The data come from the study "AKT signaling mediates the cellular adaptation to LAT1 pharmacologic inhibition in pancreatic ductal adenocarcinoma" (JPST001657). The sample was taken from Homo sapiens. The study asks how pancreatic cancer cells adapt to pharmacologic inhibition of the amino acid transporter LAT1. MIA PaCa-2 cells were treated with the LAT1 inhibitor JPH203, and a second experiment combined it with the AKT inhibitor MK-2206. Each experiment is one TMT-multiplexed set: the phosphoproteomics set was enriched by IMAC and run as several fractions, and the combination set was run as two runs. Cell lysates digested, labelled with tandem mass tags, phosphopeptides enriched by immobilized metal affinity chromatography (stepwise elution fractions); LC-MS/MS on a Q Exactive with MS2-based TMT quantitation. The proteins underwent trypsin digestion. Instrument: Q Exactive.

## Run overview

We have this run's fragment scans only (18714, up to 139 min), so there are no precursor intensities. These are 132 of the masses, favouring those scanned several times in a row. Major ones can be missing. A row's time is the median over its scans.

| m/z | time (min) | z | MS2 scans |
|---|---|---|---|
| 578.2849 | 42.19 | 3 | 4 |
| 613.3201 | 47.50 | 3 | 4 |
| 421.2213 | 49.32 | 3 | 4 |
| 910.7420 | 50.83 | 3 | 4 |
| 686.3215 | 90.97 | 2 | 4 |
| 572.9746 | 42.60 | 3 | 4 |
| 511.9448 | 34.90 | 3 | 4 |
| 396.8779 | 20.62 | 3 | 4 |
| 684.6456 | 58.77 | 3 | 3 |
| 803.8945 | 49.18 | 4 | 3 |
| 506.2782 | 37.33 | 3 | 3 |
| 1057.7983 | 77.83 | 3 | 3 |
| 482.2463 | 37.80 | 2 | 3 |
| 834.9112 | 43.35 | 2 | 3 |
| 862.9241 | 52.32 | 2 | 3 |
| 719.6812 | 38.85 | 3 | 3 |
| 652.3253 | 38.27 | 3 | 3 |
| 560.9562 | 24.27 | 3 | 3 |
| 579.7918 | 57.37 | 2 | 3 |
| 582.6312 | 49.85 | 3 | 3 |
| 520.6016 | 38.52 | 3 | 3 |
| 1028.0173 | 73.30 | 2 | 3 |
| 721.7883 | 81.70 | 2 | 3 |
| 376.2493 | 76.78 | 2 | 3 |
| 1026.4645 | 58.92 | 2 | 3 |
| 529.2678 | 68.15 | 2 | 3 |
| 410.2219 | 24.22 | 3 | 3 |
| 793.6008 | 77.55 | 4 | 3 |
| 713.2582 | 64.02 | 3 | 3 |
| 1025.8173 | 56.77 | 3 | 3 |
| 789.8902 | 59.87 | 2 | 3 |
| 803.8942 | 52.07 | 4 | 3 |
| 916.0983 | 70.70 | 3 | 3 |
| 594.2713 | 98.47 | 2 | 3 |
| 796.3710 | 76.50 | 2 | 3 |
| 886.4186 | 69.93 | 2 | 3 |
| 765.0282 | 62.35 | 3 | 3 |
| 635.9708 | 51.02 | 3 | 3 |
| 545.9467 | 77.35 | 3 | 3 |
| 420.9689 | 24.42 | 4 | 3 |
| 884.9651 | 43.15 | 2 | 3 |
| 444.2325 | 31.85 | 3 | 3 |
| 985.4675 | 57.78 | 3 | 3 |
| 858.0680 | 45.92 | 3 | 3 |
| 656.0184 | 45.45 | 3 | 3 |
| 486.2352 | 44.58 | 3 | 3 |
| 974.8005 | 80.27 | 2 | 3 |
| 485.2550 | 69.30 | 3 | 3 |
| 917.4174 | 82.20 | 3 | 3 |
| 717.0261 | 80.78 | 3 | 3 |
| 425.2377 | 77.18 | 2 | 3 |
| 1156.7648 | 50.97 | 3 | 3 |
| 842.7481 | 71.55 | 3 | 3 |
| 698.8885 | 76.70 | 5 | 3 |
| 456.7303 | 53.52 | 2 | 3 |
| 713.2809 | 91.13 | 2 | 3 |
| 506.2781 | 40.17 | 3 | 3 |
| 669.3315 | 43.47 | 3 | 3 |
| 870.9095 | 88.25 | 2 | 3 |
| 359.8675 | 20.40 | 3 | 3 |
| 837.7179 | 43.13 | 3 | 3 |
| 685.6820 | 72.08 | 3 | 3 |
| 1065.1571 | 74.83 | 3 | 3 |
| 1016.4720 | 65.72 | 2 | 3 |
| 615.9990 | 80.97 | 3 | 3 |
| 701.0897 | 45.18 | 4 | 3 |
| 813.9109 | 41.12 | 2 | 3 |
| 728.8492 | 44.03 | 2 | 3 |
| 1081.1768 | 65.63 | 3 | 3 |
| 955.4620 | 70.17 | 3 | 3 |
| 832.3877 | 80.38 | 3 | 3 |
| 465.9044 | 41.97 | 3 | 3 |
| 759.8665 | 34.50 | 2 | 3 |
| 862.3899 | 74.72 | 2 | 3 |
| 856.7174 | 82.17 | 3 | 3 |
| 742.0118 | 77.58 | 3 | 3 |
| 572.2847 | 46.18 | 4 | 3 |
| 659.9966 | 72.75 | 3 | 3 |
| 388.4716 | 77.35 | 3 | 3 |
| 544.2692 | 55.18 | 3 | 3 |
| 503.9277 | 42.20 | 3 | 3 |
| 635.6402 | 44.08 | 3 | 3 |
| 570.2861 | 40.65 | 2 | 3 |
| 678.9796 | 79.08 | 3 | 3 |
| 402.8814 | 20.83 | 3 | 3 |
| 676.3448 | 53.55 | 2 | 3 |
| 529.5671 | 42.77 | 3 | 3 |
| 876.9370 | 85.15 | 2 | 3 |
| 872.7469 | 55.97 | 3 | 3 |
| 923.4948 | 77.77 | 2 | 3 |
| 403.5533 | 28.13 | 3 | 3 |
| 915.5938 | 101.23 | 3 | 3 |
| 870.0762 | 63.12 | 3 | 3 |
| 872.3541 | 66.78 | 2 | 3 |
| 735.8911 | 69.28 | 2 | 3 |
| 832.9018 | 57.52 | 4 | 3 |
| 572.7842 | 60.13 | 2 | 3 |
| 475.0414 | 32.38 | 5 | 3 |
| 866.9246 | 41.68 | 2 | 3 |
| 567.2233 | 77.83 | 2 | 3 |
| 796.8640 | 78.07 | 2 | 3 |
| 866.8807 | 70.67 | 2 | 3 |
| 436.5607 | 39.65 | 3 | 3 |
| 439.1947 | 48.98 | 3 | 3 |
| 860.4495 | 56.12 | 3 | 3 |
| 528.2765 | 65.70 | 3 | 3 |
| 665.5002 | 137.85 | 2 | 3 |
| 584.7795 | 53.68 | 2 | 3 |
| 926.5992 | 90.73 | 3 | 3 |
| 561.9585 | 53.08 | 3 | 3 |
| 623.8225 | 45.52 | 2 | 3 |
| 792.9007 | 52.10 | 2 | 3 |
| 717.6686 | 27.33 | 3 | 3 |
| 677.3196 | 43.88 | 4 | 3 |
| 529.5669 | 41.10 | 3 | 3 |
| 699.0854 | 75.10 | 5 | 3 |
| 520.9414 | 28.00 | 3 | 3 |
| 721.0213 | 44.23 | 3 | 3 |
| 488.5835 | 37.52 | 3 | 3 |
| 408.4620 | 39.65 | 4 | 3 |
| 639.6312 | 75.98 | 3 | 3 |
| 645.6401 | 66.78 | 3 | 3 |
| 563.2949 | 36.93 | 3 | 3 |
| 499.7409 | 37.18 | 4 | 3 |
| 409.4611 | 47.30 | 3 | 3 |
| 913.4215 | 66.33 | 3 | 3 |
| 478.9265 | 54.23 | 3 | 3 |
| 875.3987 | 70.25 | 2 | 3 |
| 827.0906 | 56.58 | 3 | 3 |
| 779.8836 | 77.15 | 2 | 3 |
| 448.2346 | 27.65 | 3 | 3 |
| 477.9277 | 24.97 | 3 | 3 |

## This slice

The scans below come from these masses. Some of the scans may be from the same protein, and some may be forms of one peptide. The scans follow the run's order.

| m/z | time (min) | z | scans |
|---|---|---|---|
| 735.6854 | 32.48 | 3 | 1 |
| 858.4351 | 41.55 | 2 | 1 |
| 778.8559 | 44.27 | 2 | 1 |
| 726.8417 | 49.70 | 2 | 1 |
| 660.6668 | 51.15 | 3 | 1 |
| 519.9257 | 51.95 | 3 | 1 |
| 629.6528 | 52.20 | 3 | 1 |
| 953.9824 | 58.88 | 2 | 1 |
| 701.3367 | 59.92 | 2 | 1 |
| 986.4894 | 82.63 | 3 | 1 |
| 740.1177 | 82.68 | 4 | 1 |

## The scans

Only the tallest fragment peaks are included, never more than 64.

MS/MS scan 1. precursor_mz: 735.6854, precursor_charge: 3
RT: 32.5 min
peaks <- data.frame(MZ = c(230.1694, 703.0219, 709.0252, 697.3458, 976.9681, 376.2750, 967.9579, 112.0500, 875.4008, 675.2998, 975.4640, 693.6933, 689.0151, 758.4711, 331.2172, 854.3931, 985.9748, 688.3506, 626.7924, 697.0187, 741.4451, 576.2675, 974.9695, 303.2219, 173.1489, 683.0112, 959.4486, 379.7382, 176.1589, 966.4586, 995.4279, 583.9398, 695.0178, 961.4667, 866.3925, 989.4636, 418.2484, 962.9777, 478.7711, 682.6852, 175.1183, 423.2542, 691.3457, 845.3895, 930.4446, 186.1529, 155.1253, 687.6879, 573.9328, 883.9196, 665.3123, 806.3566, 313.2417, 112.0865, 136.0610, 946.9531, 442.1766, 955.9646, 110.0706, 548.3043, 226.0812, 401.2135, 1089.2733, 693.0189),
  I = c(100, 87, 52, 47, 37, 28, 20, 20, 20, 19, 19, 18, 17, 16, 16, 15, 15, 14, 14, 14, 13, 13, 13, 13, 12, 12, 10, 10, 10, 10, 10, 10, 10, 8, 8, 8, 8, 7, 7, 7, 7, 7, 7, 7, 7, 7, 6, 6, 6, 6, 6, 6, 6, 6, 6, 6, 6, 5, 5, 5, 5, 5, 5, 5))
Proposed peptides:
#1 [TMT6plex]-TSC[Carbamidomethyl]SGSGERES[Phospho]PERK[TMT6plex] (prob. 99%)
From: tRNA endonuclease ANKZF1 (ANKZF1, Q9H8Y5)
Assigned peaks: 230.1694 (tag ion), 703.0219 (prec-H3PO4 3+), 376.2750 (y1), 675.2998 (b11-H3PO4 2+), 758.4711 (y4), 331.2172 (b1), 741.4451 (y4-NH3), 576.2675 (b9 2+), 303.2219 (a1), 379.7382 (y4 2+), 995.4279 (b8), 866.3925 (b7), 418.2484 (b2), 478.7711 (y6-H3PO4 2+), 665.3123 (b4), 112.0865 (imm(R-NH3))

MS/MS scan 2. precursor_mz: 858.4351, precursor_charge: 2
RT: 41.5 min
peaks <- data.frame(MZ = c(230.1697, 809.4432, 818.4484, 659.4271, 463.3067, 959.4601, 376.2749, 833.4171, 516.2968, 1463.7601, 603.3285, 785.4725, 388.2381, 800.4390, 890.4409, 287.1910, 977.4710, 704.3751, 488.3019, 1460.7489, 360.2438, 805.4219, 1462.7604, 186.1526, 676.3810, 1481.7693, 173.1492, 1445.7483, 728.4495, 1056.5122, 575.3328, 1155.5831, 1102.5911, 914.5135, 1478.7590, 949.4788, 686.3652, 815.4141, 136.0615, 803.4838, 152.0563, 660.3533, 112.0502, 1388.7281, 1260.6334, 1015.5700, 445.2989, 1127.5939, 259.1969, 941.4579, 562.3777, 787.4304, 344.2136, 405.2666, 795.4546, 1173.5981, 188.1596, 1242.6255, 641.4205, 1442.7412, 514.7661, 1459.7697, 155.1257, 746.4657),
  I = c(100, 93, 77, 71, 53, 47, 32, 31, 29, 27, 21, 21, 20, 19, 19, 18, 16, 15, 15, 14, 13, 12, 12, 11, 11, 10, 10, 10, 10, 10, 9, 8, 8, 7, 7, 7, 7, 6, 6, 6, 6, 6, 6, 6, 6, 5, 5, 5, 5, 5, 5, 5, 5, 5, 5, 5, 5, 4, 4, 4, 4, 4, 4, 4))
Proposed peptides:
#1 [TMT6plex]-GTQSTEGS[Phospho]PVSK[TMT6plex] (prob. 99%)
From: Protein FAM83D (FAM83D, Q9H4H8)
Assigned peaks: 230.1697 (tag ion), 809.4432 (prec-H3PO4 2+), 659.4271 (y4), 463.3067 (y2), 959.4601 (b8-H3PO4), 376.2749 (y1), 833.4171 (b6), 516.2968 (b3), 603.3285 (b4), 785.4725 (y6-H3PO4), 388.2381 (b2), 890.4409 (b7), 287.1910 (b1), 704.3751 (b5), 488.3019 (a3), 360.2438 (a2), 805.4219 (a6), 676.3810 (a5), 728.4495 (y5-H3PO4), 1056.5122 (b9-H3PO4), 575.3328 (a4), 1155.5831 (b10-H3PO4), 1102.5911 (y9-H3PO4), 914.5135 (y7-H3PO4), 686.3652 (b5-H2O), 815.4141 (b6-H2O), 445.2989 (y2-H2O), 259.1969 (a1), 562.3777 (y3), 641.4205 (y4-H2O)

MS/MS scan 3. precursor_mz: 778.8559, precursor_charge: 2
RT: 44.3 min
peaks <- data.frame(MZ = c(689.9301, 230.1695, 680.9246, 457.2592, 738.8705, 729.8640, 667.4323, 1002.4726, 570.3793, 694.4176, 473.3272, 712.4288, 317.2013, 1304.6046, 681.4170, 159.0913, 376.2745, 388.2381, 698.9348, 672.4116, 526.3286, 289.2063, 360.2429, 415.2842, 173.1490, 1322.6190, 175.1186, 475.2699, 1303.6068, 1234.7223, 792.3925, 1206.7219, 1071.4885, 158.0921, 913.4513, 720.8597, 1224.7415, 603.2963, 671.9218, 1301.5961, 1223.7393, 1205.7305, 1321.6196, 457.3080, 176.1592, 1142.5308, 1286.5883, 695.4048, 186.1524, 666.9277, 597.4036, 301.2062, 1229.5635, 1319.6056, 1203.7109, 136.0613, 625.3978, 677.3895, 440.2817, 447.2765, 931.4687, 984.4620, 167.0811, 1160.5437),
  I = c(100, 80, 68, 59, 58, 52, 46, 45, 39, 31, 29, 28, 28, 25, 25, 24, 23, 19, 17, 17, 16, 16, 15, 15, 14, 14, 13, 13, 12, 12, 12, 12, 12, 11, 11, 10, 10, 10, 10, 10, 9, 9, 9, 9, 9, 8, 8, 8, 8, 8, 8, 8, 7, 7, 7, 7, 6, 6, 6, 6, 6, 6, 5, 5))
Proposed peptides:
#1 [TMT6plex]-SAS[Phospho]PSSQGWQGR (prob. 90%)
#2 [TMT6plex]-SASPS[Phospho]SQGWQGR (prob. 5%)
The peaks do not settle the modification site.
From: Peroxisome proliferator-activated receptor gamma coactivator-related protein 1 (PPRC1, Q5VV67)
Assigned peaks under the best match: 230.1695 (tag ion), 457.2592 (b3-H3PO4), 729.8640 (prec-H3PO4 2+), 1002.4726 (y9), 317.2013 (b1), 159.0913 (imm(W)), 388.2381 (b2), 289.2063 (a1), 360.2429 (a2), 175.1186 (y1), 1071.4885 (y10-H3PO4), 158.0921 (y1-NH3), 913.4513 (b8-H3PO4), 603.2963 (y5), 1142.5308 (y11-H3PO4), 984.4620 (y9-H2O)

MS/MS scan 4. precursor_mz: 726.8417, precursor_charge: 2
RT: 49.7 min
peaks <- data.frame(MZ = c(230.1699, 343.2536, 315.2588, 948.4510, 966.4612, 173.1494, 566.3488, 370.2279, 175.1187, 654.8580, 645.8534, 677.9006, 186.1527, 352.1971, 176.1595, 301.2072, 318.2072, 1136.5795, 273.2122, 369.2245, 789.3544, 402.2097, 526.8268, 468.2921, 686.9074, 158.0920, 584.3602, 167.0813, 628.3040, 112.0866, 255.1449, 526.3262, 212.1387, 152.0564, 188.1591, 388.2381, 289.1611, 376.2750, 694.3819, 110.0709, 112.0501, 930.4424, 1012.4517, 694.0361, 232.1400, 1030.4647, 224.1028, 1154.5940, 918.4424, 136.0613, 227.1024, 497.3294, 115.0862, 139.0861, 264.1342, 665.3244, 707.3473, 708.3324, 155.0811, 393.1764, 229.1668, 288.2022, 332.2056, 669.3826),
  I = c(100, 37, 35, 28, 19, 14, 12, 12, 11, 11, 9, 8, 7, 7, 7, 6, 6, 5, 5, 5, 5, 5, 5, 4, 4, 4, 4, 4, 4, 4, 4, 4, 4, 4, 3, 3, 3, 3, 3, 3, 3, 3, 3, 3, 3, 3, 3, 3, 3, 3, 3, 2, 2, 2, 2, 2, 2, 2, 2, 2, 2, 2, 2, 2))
Proposed peptides:
#1 [TMT6plex]-IPGS[Phospho]PPESM[Oxidation]GR (prob. 95%)
From: Rab GDP dissociation inhibitor beta (GDI2, P50395)
Assigned peaks: 230.1699 (tag ion), 343.2536 (b1), 315.2588 (a1), 566.3488 (b4-H3PO4), 175.1187 (y1), 789.3544 (y7), 402.2097 (y4-CH4SO), 158.0920 (y1-NH3), 628.3040 (y6-CH4SO), 112.0866 (imm(R-NH3)), 1012.4517 (y10-H3PO4), 232.1400 (y2), 497.3294 (b3)

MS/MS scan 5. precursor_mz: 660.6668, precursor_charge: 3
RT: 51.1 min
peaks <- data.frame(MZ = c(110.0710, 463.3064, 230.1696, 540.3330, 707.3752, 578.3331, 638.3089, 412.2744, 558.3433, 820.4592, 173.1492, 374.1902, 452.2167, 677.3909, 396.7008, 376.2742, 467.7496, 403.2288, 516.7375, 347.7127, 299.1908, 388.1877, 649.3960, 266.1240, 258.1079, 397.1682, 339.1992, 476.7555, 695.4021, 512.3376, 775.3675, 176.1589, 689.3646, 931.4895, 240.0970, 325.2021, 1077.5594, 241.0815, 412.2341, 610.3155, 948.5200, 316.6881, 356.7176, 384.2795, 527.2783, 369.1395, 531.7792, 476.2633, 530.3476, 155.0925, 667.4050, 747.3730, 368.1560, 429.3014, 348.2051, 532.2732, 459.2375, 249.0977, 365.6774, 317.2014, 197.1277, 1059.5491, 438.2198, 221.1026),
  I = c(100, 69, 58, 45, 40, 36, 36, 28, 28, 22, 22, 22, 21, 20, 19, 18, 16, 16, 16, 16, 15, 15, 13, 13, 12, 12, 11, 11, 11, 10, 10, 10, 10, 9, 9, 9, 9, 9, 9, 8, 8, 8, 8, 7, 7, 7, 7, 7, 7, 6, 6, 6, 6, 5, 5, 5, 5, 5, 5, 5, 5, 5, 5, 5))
Proposed peptides:
#1 [TMT6plex]-S[Phospho]LQHQEQLEDSK[TMT6plex] (prob. 99%)
From: Protein PIMREG (PIMREG, Q9BSJ6)
Assigned peaks: 110.0710 (imm(H)), 463.3064 (y2), 230.1696 (tag ion), 540.3330 (b3-H3PO4), 707.3752 (y4), 578.3331 (y3), 638.3089 (b3), 412.2744 (b2-H3PO4), 820.4592 (y5), 452.2167 (b5 2+), 677.3909 (b4-H3PO4), 376.2742 (y1), 467.7496 (b6-H3PO4 2+), 403.2288 (b5-H3PO4 2+), 516.7375 (b6 2+), 388.1877 (b4 2+), 266.1240 (QH internal), 258.1079 (QE internal), 397.1682 (b1), 339.1992 (b4-H3PO4 2+), 775.3675 (b4), 689.3646 (y4-H2O), 931.4895 (y6-NH3), 240.0970 (QE-H2O internal), 1077.5594 (y7), 610.3155 (a3), 948.5200 (y6), 531.7792 (b7-H3PO4 2+), 747.3730 (a4), 1059.5491 (y7-H2O)

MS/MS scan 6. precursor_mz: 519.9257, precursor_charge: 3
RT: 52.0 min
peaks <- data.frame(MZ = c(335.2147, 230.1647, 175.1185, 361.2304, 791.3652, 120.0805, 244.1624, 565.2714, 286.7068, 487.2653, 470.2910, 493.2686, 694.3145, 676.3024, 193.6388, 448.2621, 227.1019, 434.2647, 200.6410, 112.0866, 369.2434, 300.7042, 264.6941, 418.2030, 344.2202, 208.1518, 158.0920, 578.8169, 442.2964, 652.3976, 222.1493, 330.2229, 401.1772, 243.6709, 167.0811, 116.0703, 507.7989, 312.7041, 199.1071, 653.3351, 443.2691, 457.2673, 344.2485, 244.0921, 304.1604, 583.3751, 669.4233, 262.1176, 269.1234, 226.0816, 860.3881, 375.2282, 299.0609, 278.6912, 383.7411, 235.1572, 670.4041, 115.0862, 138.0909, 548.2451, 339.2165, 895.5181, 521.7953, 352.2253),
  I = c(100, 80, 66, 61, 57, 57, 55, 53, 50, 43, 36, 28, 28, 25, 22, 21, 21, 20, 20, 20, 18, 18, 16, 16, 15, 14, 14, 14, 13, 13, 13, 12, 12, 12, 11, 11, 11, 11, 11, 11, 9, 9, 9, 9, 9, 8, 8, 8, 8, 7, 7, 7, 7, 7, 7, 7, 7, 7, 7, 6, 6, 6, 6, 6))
Proposed peptides:
#1 [TMT6plex]-RTLS[Phospho]PEFNER (prob. 99%)
From: Extended synaptotagmin-1 (ESYT1, Q9BSJ8)
Assigned peaks: 335.2147 (b4-H3PO4 2+), 175.1185 (y1), 791.3652 (y6), 120.0805 (imm(F)), 244.1624 (b2 2+), 565.2714 (y4), 487.2653 (prec-H3PO4 3+), 470.2910 (b2-NH3), 694.3145 (y5), 676.3024 (y5-H2O), 193.6388 (b1 2+), 448.2621 (b6-H3PO4 2+), 227.1019 (PE internal), 112.0866 (imm(R-NH3)), 300.7042 (b3 2+), 418.2030 (y3), 158.0920 (y1-NH3), 578.8169 (b8-H3PO4 2+), 401.1772 (y3-NH3), 199.1071 (PE-CO internal), 244.0921 (NE internal), 304.1604 (y2), 583.3751 (b3-NH3), 669.4233 (b4-H3PO4), 262.1176 (FN internal), 226.0816 (NE-H2O internal), 860.3881 (y7-H3PO4), 383.7411 (b5-H3PO4 2+), 235.1572 (b2-H2O 2+), 548.2451 (y4-NH3), 895.5181 (b6-H3PO4), 521.7953 (b7-H3PO4 2+)

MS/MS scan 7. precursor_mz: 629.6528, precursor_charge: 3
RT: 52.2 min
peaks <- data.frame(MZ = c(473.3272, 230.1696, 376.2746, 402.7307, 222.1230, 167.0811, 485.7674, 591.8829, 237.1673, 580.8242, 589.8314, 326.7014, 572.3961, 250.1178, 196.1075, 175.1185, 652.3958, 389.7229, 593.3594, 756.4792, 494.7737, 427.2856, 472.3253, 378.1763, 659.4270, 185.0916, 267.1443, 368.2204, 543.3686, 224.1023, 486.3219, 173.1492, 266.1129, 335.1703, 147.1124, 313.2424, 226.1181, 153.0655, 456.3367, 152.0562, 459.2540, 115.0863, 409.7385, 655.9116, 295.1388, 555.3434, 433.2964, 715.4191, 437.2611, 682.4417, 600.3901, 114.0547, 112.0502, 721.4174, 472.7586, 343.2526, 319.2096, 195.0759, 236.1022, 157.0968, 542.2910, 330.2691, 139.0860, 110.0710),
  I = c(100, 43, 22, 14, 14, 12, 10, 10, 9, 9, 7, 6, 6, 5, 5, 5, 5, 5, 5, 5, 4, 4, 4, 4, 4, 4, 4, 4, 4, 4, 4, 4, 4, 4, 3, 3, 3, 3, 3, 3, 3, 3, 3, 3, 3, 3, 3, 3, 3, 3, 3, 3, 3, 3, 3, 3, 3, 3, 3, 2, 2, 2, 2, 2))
Proposed peptides:
#1 [Acetyl]-ATS[Phospho]PQK[TMT6plex]S[Phospho]PSVPK[TMT6plex] (prob. 70%)
#2 [Acetyl]-AT[Phospho]SPQK[TMT6plex]S[Phospho]PSVPK[TMT6plex] (prob. 25%)
The peaks do not settle the modification site.
From: Alpha-parvin (PARVA, Q9NVD7)
Assigned peaks under the best match: 473.3272 (y2), 230.1696 (tag ion), 376.2746 (y1), 591.8829 (y7-H3PO4 2+), 237.1673 (y2 2+), 572.3961 (y3), 756.4792 (y5), 659.4270 (y4), 655.9116 (y8-H3PO4 2+), 114.0547 (b1)

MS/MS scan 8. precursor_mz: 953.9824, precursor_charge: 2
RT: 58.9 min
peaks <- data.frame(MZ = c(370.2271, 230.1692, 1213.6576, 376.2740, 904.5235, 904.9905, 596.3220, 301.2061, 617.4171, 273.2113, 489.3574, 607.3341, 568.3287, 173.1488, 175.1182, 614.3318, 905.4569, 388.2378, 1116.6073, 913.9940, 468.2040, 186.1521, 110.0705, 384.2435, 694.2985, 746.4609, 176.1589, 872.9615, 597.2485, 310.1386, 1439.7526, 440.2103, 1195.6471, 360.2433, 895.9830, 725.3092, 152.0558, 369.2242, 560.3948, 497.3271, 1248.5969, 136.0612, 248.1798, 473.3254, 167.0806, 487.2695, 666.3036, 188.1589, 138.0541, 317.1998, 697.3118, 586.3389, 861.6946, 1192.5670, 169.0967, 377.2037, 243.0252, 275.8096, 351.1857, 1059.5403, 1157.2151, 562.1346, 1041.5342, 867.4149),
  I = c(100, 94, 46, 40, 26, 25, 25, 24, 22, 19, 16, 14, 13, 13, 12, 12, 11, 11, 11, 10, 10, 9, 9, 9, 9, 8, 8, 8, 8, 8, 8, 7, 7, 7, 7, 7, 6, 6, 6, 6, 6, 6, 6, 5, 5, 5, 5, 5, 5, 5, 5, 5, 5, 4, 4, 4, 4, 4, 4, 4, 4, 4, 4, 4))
Proposed peptides:
#1 [TMT6plex]-AS[Phospho]PEPPDSAEGALK[TMT6plex] (prob. 99%)
From: Probable E3 ubiquitin-protein ligase IRF2BPL (IRF2BPL, Q9H1B7)
Assigned peaks: 370.2271 (b2-H3PO4), 230.1692 (tag ion), 1213.6576 (y10), 376.2740 (y1), 904.5235 (y7), 904.9905 (prec-H3PO4 2+), 596.3220 (b4-H3PO4), 301.2061 (b1), 617.4171 (y4), 273.2113 (a1), 489.3574 (y2), 607.3341 (y10 2+), 905.4569 (b7-H3PO4), 1116.6073 (y9), 468.2040 (b2), 694.2985 (b4), 746.4609 (y5), 597.2485 (PPDSAE internal), 310.1386 (PPD internal), 1439.7526 (y12), 440.2103 (a2), 1195.6471 (y10-H2O), 560.3948 (y3), 666.3036 (a4), 1192.5670 (b10-H3PO4)

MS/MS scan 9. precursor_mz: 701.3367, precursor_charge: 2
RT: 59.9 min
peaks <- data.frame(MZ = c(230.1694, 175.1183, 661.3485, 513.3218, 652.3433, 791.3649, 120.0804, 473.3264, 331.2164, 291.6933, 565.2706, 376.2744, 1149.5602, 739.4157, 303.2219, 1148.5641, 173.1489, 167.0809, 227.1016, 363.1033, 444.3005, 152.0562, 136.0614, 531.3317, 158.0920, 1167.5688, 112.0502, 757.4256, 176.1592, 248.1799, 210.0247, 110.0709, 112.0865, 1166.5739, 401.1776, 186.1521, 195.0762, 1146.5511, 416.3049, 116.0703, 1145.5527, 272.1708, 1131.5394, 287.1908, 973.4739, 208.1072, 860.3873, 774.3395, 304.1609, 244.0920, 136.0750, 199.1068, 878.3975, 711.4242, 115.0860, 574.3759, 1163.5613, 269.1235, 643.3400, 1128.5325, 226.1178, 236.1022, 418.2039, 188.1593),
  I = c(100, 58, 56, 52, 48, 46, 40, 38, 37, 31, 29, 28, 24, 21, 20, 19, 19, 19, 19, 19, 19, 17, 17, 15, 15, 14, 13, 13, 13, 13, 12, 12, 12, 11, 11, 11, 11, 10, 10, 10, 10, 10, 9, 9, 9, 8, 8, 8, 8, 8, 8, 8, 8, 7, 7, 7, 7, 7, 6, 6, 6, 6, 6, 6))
Against scan 6, this peptide measures about 156.10 Da lighter. Recurring here: scan 6's y1, y2, y3, y4 and y6.
Proposed peptides:
#1 [TMT6plex]-TLS[Phospho]PEFNER (prob. 99%)
From: Extended synaptotagmin-1 (ESYT1, Q9BSJ8)
Assigned peaks: 230.1694 (tag ion), 175.1183 (y1), 513.3218 (b3-H3PO4), 652.3433 (prec-H3PO4 2+), 791.3649 (y6), 120.0804 (imm(F)), 331.2164 (b1), 565.2706 (y4), 739.4157 (b5-H3PO4), 303.2219 (a1), 444.3005 (b2), 158.0920 (y1-NH3), 112.0865 (imm(R-NH3)), 401.1776 (y3-NH3), 416.3049 (a2), 973.4739 (y8-H3PO4), 860.3873 (y7-H3PO4), 774.3395 (y6-NH3), 304.1609 (y2), 418.2039 (y3)

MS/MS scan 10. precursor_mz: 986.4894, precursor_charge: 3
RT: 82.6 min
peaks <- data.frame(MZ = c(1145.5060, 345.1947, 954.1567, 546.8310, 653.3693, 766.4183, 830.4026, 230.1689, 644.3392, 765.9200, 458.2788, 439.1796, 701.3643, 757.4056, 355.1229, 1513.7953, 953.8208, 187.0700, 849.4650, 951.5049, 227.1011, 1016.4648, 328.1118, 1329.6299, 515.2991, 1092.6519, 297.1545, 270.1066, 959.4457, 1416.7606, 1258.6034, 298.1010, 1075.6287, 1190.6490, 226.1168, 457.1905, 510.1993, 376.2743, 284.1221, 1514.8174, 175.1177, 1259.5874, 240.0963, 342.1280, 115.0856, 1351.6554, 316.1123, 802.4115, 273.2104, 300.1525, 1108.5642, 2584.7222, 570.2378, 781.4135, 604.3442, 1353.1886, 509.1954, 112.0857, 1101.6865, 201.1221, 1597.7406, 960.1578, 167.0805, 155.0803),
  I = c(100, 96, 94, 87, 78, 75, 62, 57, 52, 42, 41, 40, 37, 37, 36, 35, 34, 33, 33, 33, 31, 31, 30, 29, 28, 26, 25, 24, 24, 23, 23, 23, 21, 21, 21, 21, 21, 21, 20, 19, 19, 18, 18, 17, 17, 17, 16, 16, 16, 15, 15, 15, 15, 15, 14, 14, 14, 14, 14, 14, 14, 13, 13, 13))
Proposed peptides:
#1 [TMT6plex]-DLGEGEEGELAPPEDLLGRPQALS[Phospho]R (prob. 99%)
From: Reticulophagy regulator 2 (RETREG2, Q8NC44)
Assigned peaks: 1145.5060 (b9), 345.1947 (b1), 954.1567 (prec-H3PO4 3+ 13C), 546.8310 (y10-H3PO4 2+), 653.3693 (y6-H3PO4), 766.4183 (y14-H3PO4 2+ 13C), 830.4026 (b6), 230.1689 (tag ion), 644.3392 (b4), 765.9200 (y14-H3PO4 2+), 458.2788 (b2), 439.1796 (PPED internal), 701.3643 (b5), 953.8208 (prec-H3PO4 3+), 187.0700 (GE internal), 227.1011 (PE internal), 1016.4648 (b8), 1329.6299 (b11), 515.2991 (b3), 1092.6519 (y10-H3PO4), 297.1545 (PQA internal), 959.4457 (b7), 1258.6034 (b10), 298.1010 (EGE-H2O internal), 226.1168 (PQ internal), 175.1177 (y1), 342.1280 (PED internal), 316.1123 (EGE internal), 802.4115 (a6), 300.1525 (LGE internal), 1108.5642 (y21-H3PO4 2+), 604.3442 (y11-H3PO4 2+), 112.0857 (imm(R-NH3))

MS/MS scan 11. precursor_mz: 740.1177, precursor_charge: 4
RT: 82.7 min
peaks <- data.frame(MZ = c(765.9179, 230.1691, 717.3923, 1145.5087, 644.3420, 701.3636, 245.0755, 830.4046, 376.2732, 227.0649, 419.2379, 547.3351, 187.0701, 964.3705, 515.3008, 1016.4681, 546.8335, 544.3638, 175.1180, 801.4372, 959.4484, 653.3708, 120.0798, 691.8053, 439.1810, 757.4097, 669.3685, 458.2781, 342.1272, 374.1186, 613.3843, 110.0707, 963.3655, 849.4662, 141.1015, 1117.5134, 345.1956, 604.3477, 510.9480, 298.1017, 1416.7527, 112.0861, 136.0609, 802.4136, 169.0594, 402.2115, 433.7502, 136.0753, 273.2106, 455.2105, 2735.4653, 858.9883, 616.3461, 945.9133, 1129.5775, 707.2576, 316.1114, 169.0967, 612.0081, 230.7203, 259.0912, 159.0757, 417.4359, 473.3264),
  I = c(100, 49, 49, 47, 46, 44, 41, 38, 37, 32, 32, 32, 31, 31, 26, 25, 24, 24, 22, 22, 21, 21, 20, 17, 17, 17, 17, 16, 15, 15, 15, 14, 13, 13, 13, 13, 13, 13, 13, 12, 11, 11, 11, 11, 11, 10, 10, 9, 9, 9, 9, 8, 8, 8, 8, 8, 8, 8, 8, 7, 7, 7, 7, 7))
The same neutral mass as scan 10, at another charge and at about the same time. The peaks in common include that scan's b3, b4, b5, b6, b7, b8, b9 and y1.
Proposed peptides:
#1 [TMT6plex]-DLGEGEEGELAPPEDLLGRPQALS[Phospho]R (prob. 99%)
From: Reticulophagy regulator 2 (RETREG2, Q8NC44)
Assigned peaks: 765.9179 (y14-H3PO4 2+), 230.1691 (tag ion), 717.3923 (y13-H3PO4 2+), 1145.5087 (b9), 644.3420 (b4), 701.3636 (b5), 245.0755 (ED internal), 830.4046 (b6), 227.0649 (ED-H2O internal), 547.3351 (y10-H3PO4 2+ 13C), 187.0701 (GE internal), 515.3008 (b3), 1016.4681 (b8), 546.8335 (y10-H3PO4 2+), 175.1180 (y1), 801.4372 (y15-H3PO4 2+), 959.4484 (b7), 653.3708 (y6-H3PO4), 439.1810 (PPED internal), 458.2781 (b2), 342.1272 (PED internal), 141.1015 (AP-CO internal), 1117.5134 (a9), 345.1956 (b1), 604.3477 (y11-H3PO4 2+), 298.1017 (EGE-H2O internal), 112.0861 (imm(R-NH3)), 802.4136 (a6), 169.0594 (GE-H2O internal), 433.7502 (y8-H3PO4 2+), 455.2105 (PEDL internal), 616.3461 (a4), 316.1114 (EGE internal), 169.0967 (AP internal), 259.0912 (EE internal), 159.0757 (GE-CO internal)

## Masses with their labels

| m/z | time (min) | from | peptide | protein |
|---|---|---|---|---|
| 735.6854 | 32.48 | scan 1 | [TMT6plex]-TSC[Carbamidomethyl]SGSGERES[Phospho]PERK[TMT6plex] | ANKZF1 |
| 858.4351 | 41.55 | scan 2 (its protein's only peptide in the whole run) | [TMT6plex]-GTQSTEGS[Phospho]PVSK[TMT6plex] | FAM83D (rests on one peptide) |
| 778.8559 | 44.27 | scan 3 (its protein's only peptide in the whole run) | [TMT6plex]-SAS[Phospho]PSSQGWQGR (site uncertain) | PPRC1 (rests on one peptide) |
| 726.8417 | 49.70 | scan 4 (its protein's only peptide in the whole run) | [TMT6plex]-IPGS[Phospho]PPESM[Oxidation]GR | GDI2 (rests on one peptide) |
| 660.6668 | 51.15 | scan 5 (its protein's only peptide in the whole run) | [TMT6plex]-S[Phospho]LQHQEQLEDSK[TMT6plex] | PIMREG (rests on one peptide) |
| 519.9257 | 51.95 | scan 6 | [TMT6plex]-RTLS[Phospho]PEFNER | ESYT1 |
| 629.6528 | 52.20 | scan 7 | [Acetyl]-ATS[Phospho]PQK[TMT6plex]S[Phospho]PSVPK[TMT6plex] (site uncertain) | PARVA |
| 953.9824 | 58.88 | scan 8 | [TMT6plex]-AS[Phospho]PEPPDSAEGALK[TMT6plex] | IRF2BPL |
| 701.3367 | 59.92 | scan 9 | [TMT6plex]-TLS[Phospho]PEFNER | ESYT1 |
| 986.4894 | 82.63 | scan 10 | [TMT6plex]-DLGEGEEGELAPPEDLLGRPQALS[Phospho]R | RETREG2 |
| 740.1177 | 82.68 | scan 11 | [TMT6plex]-DLGEGEEGELAPPEDLLGRPQALS[Phospho]R | RETREG2 |

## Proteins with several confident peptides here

- Scans 6 and 9: 2 peptides of Extended synaptotagmin-1 (ESYT1, Q9BSJ8). These scans cover residues 1031-1040 of its 1104 residues.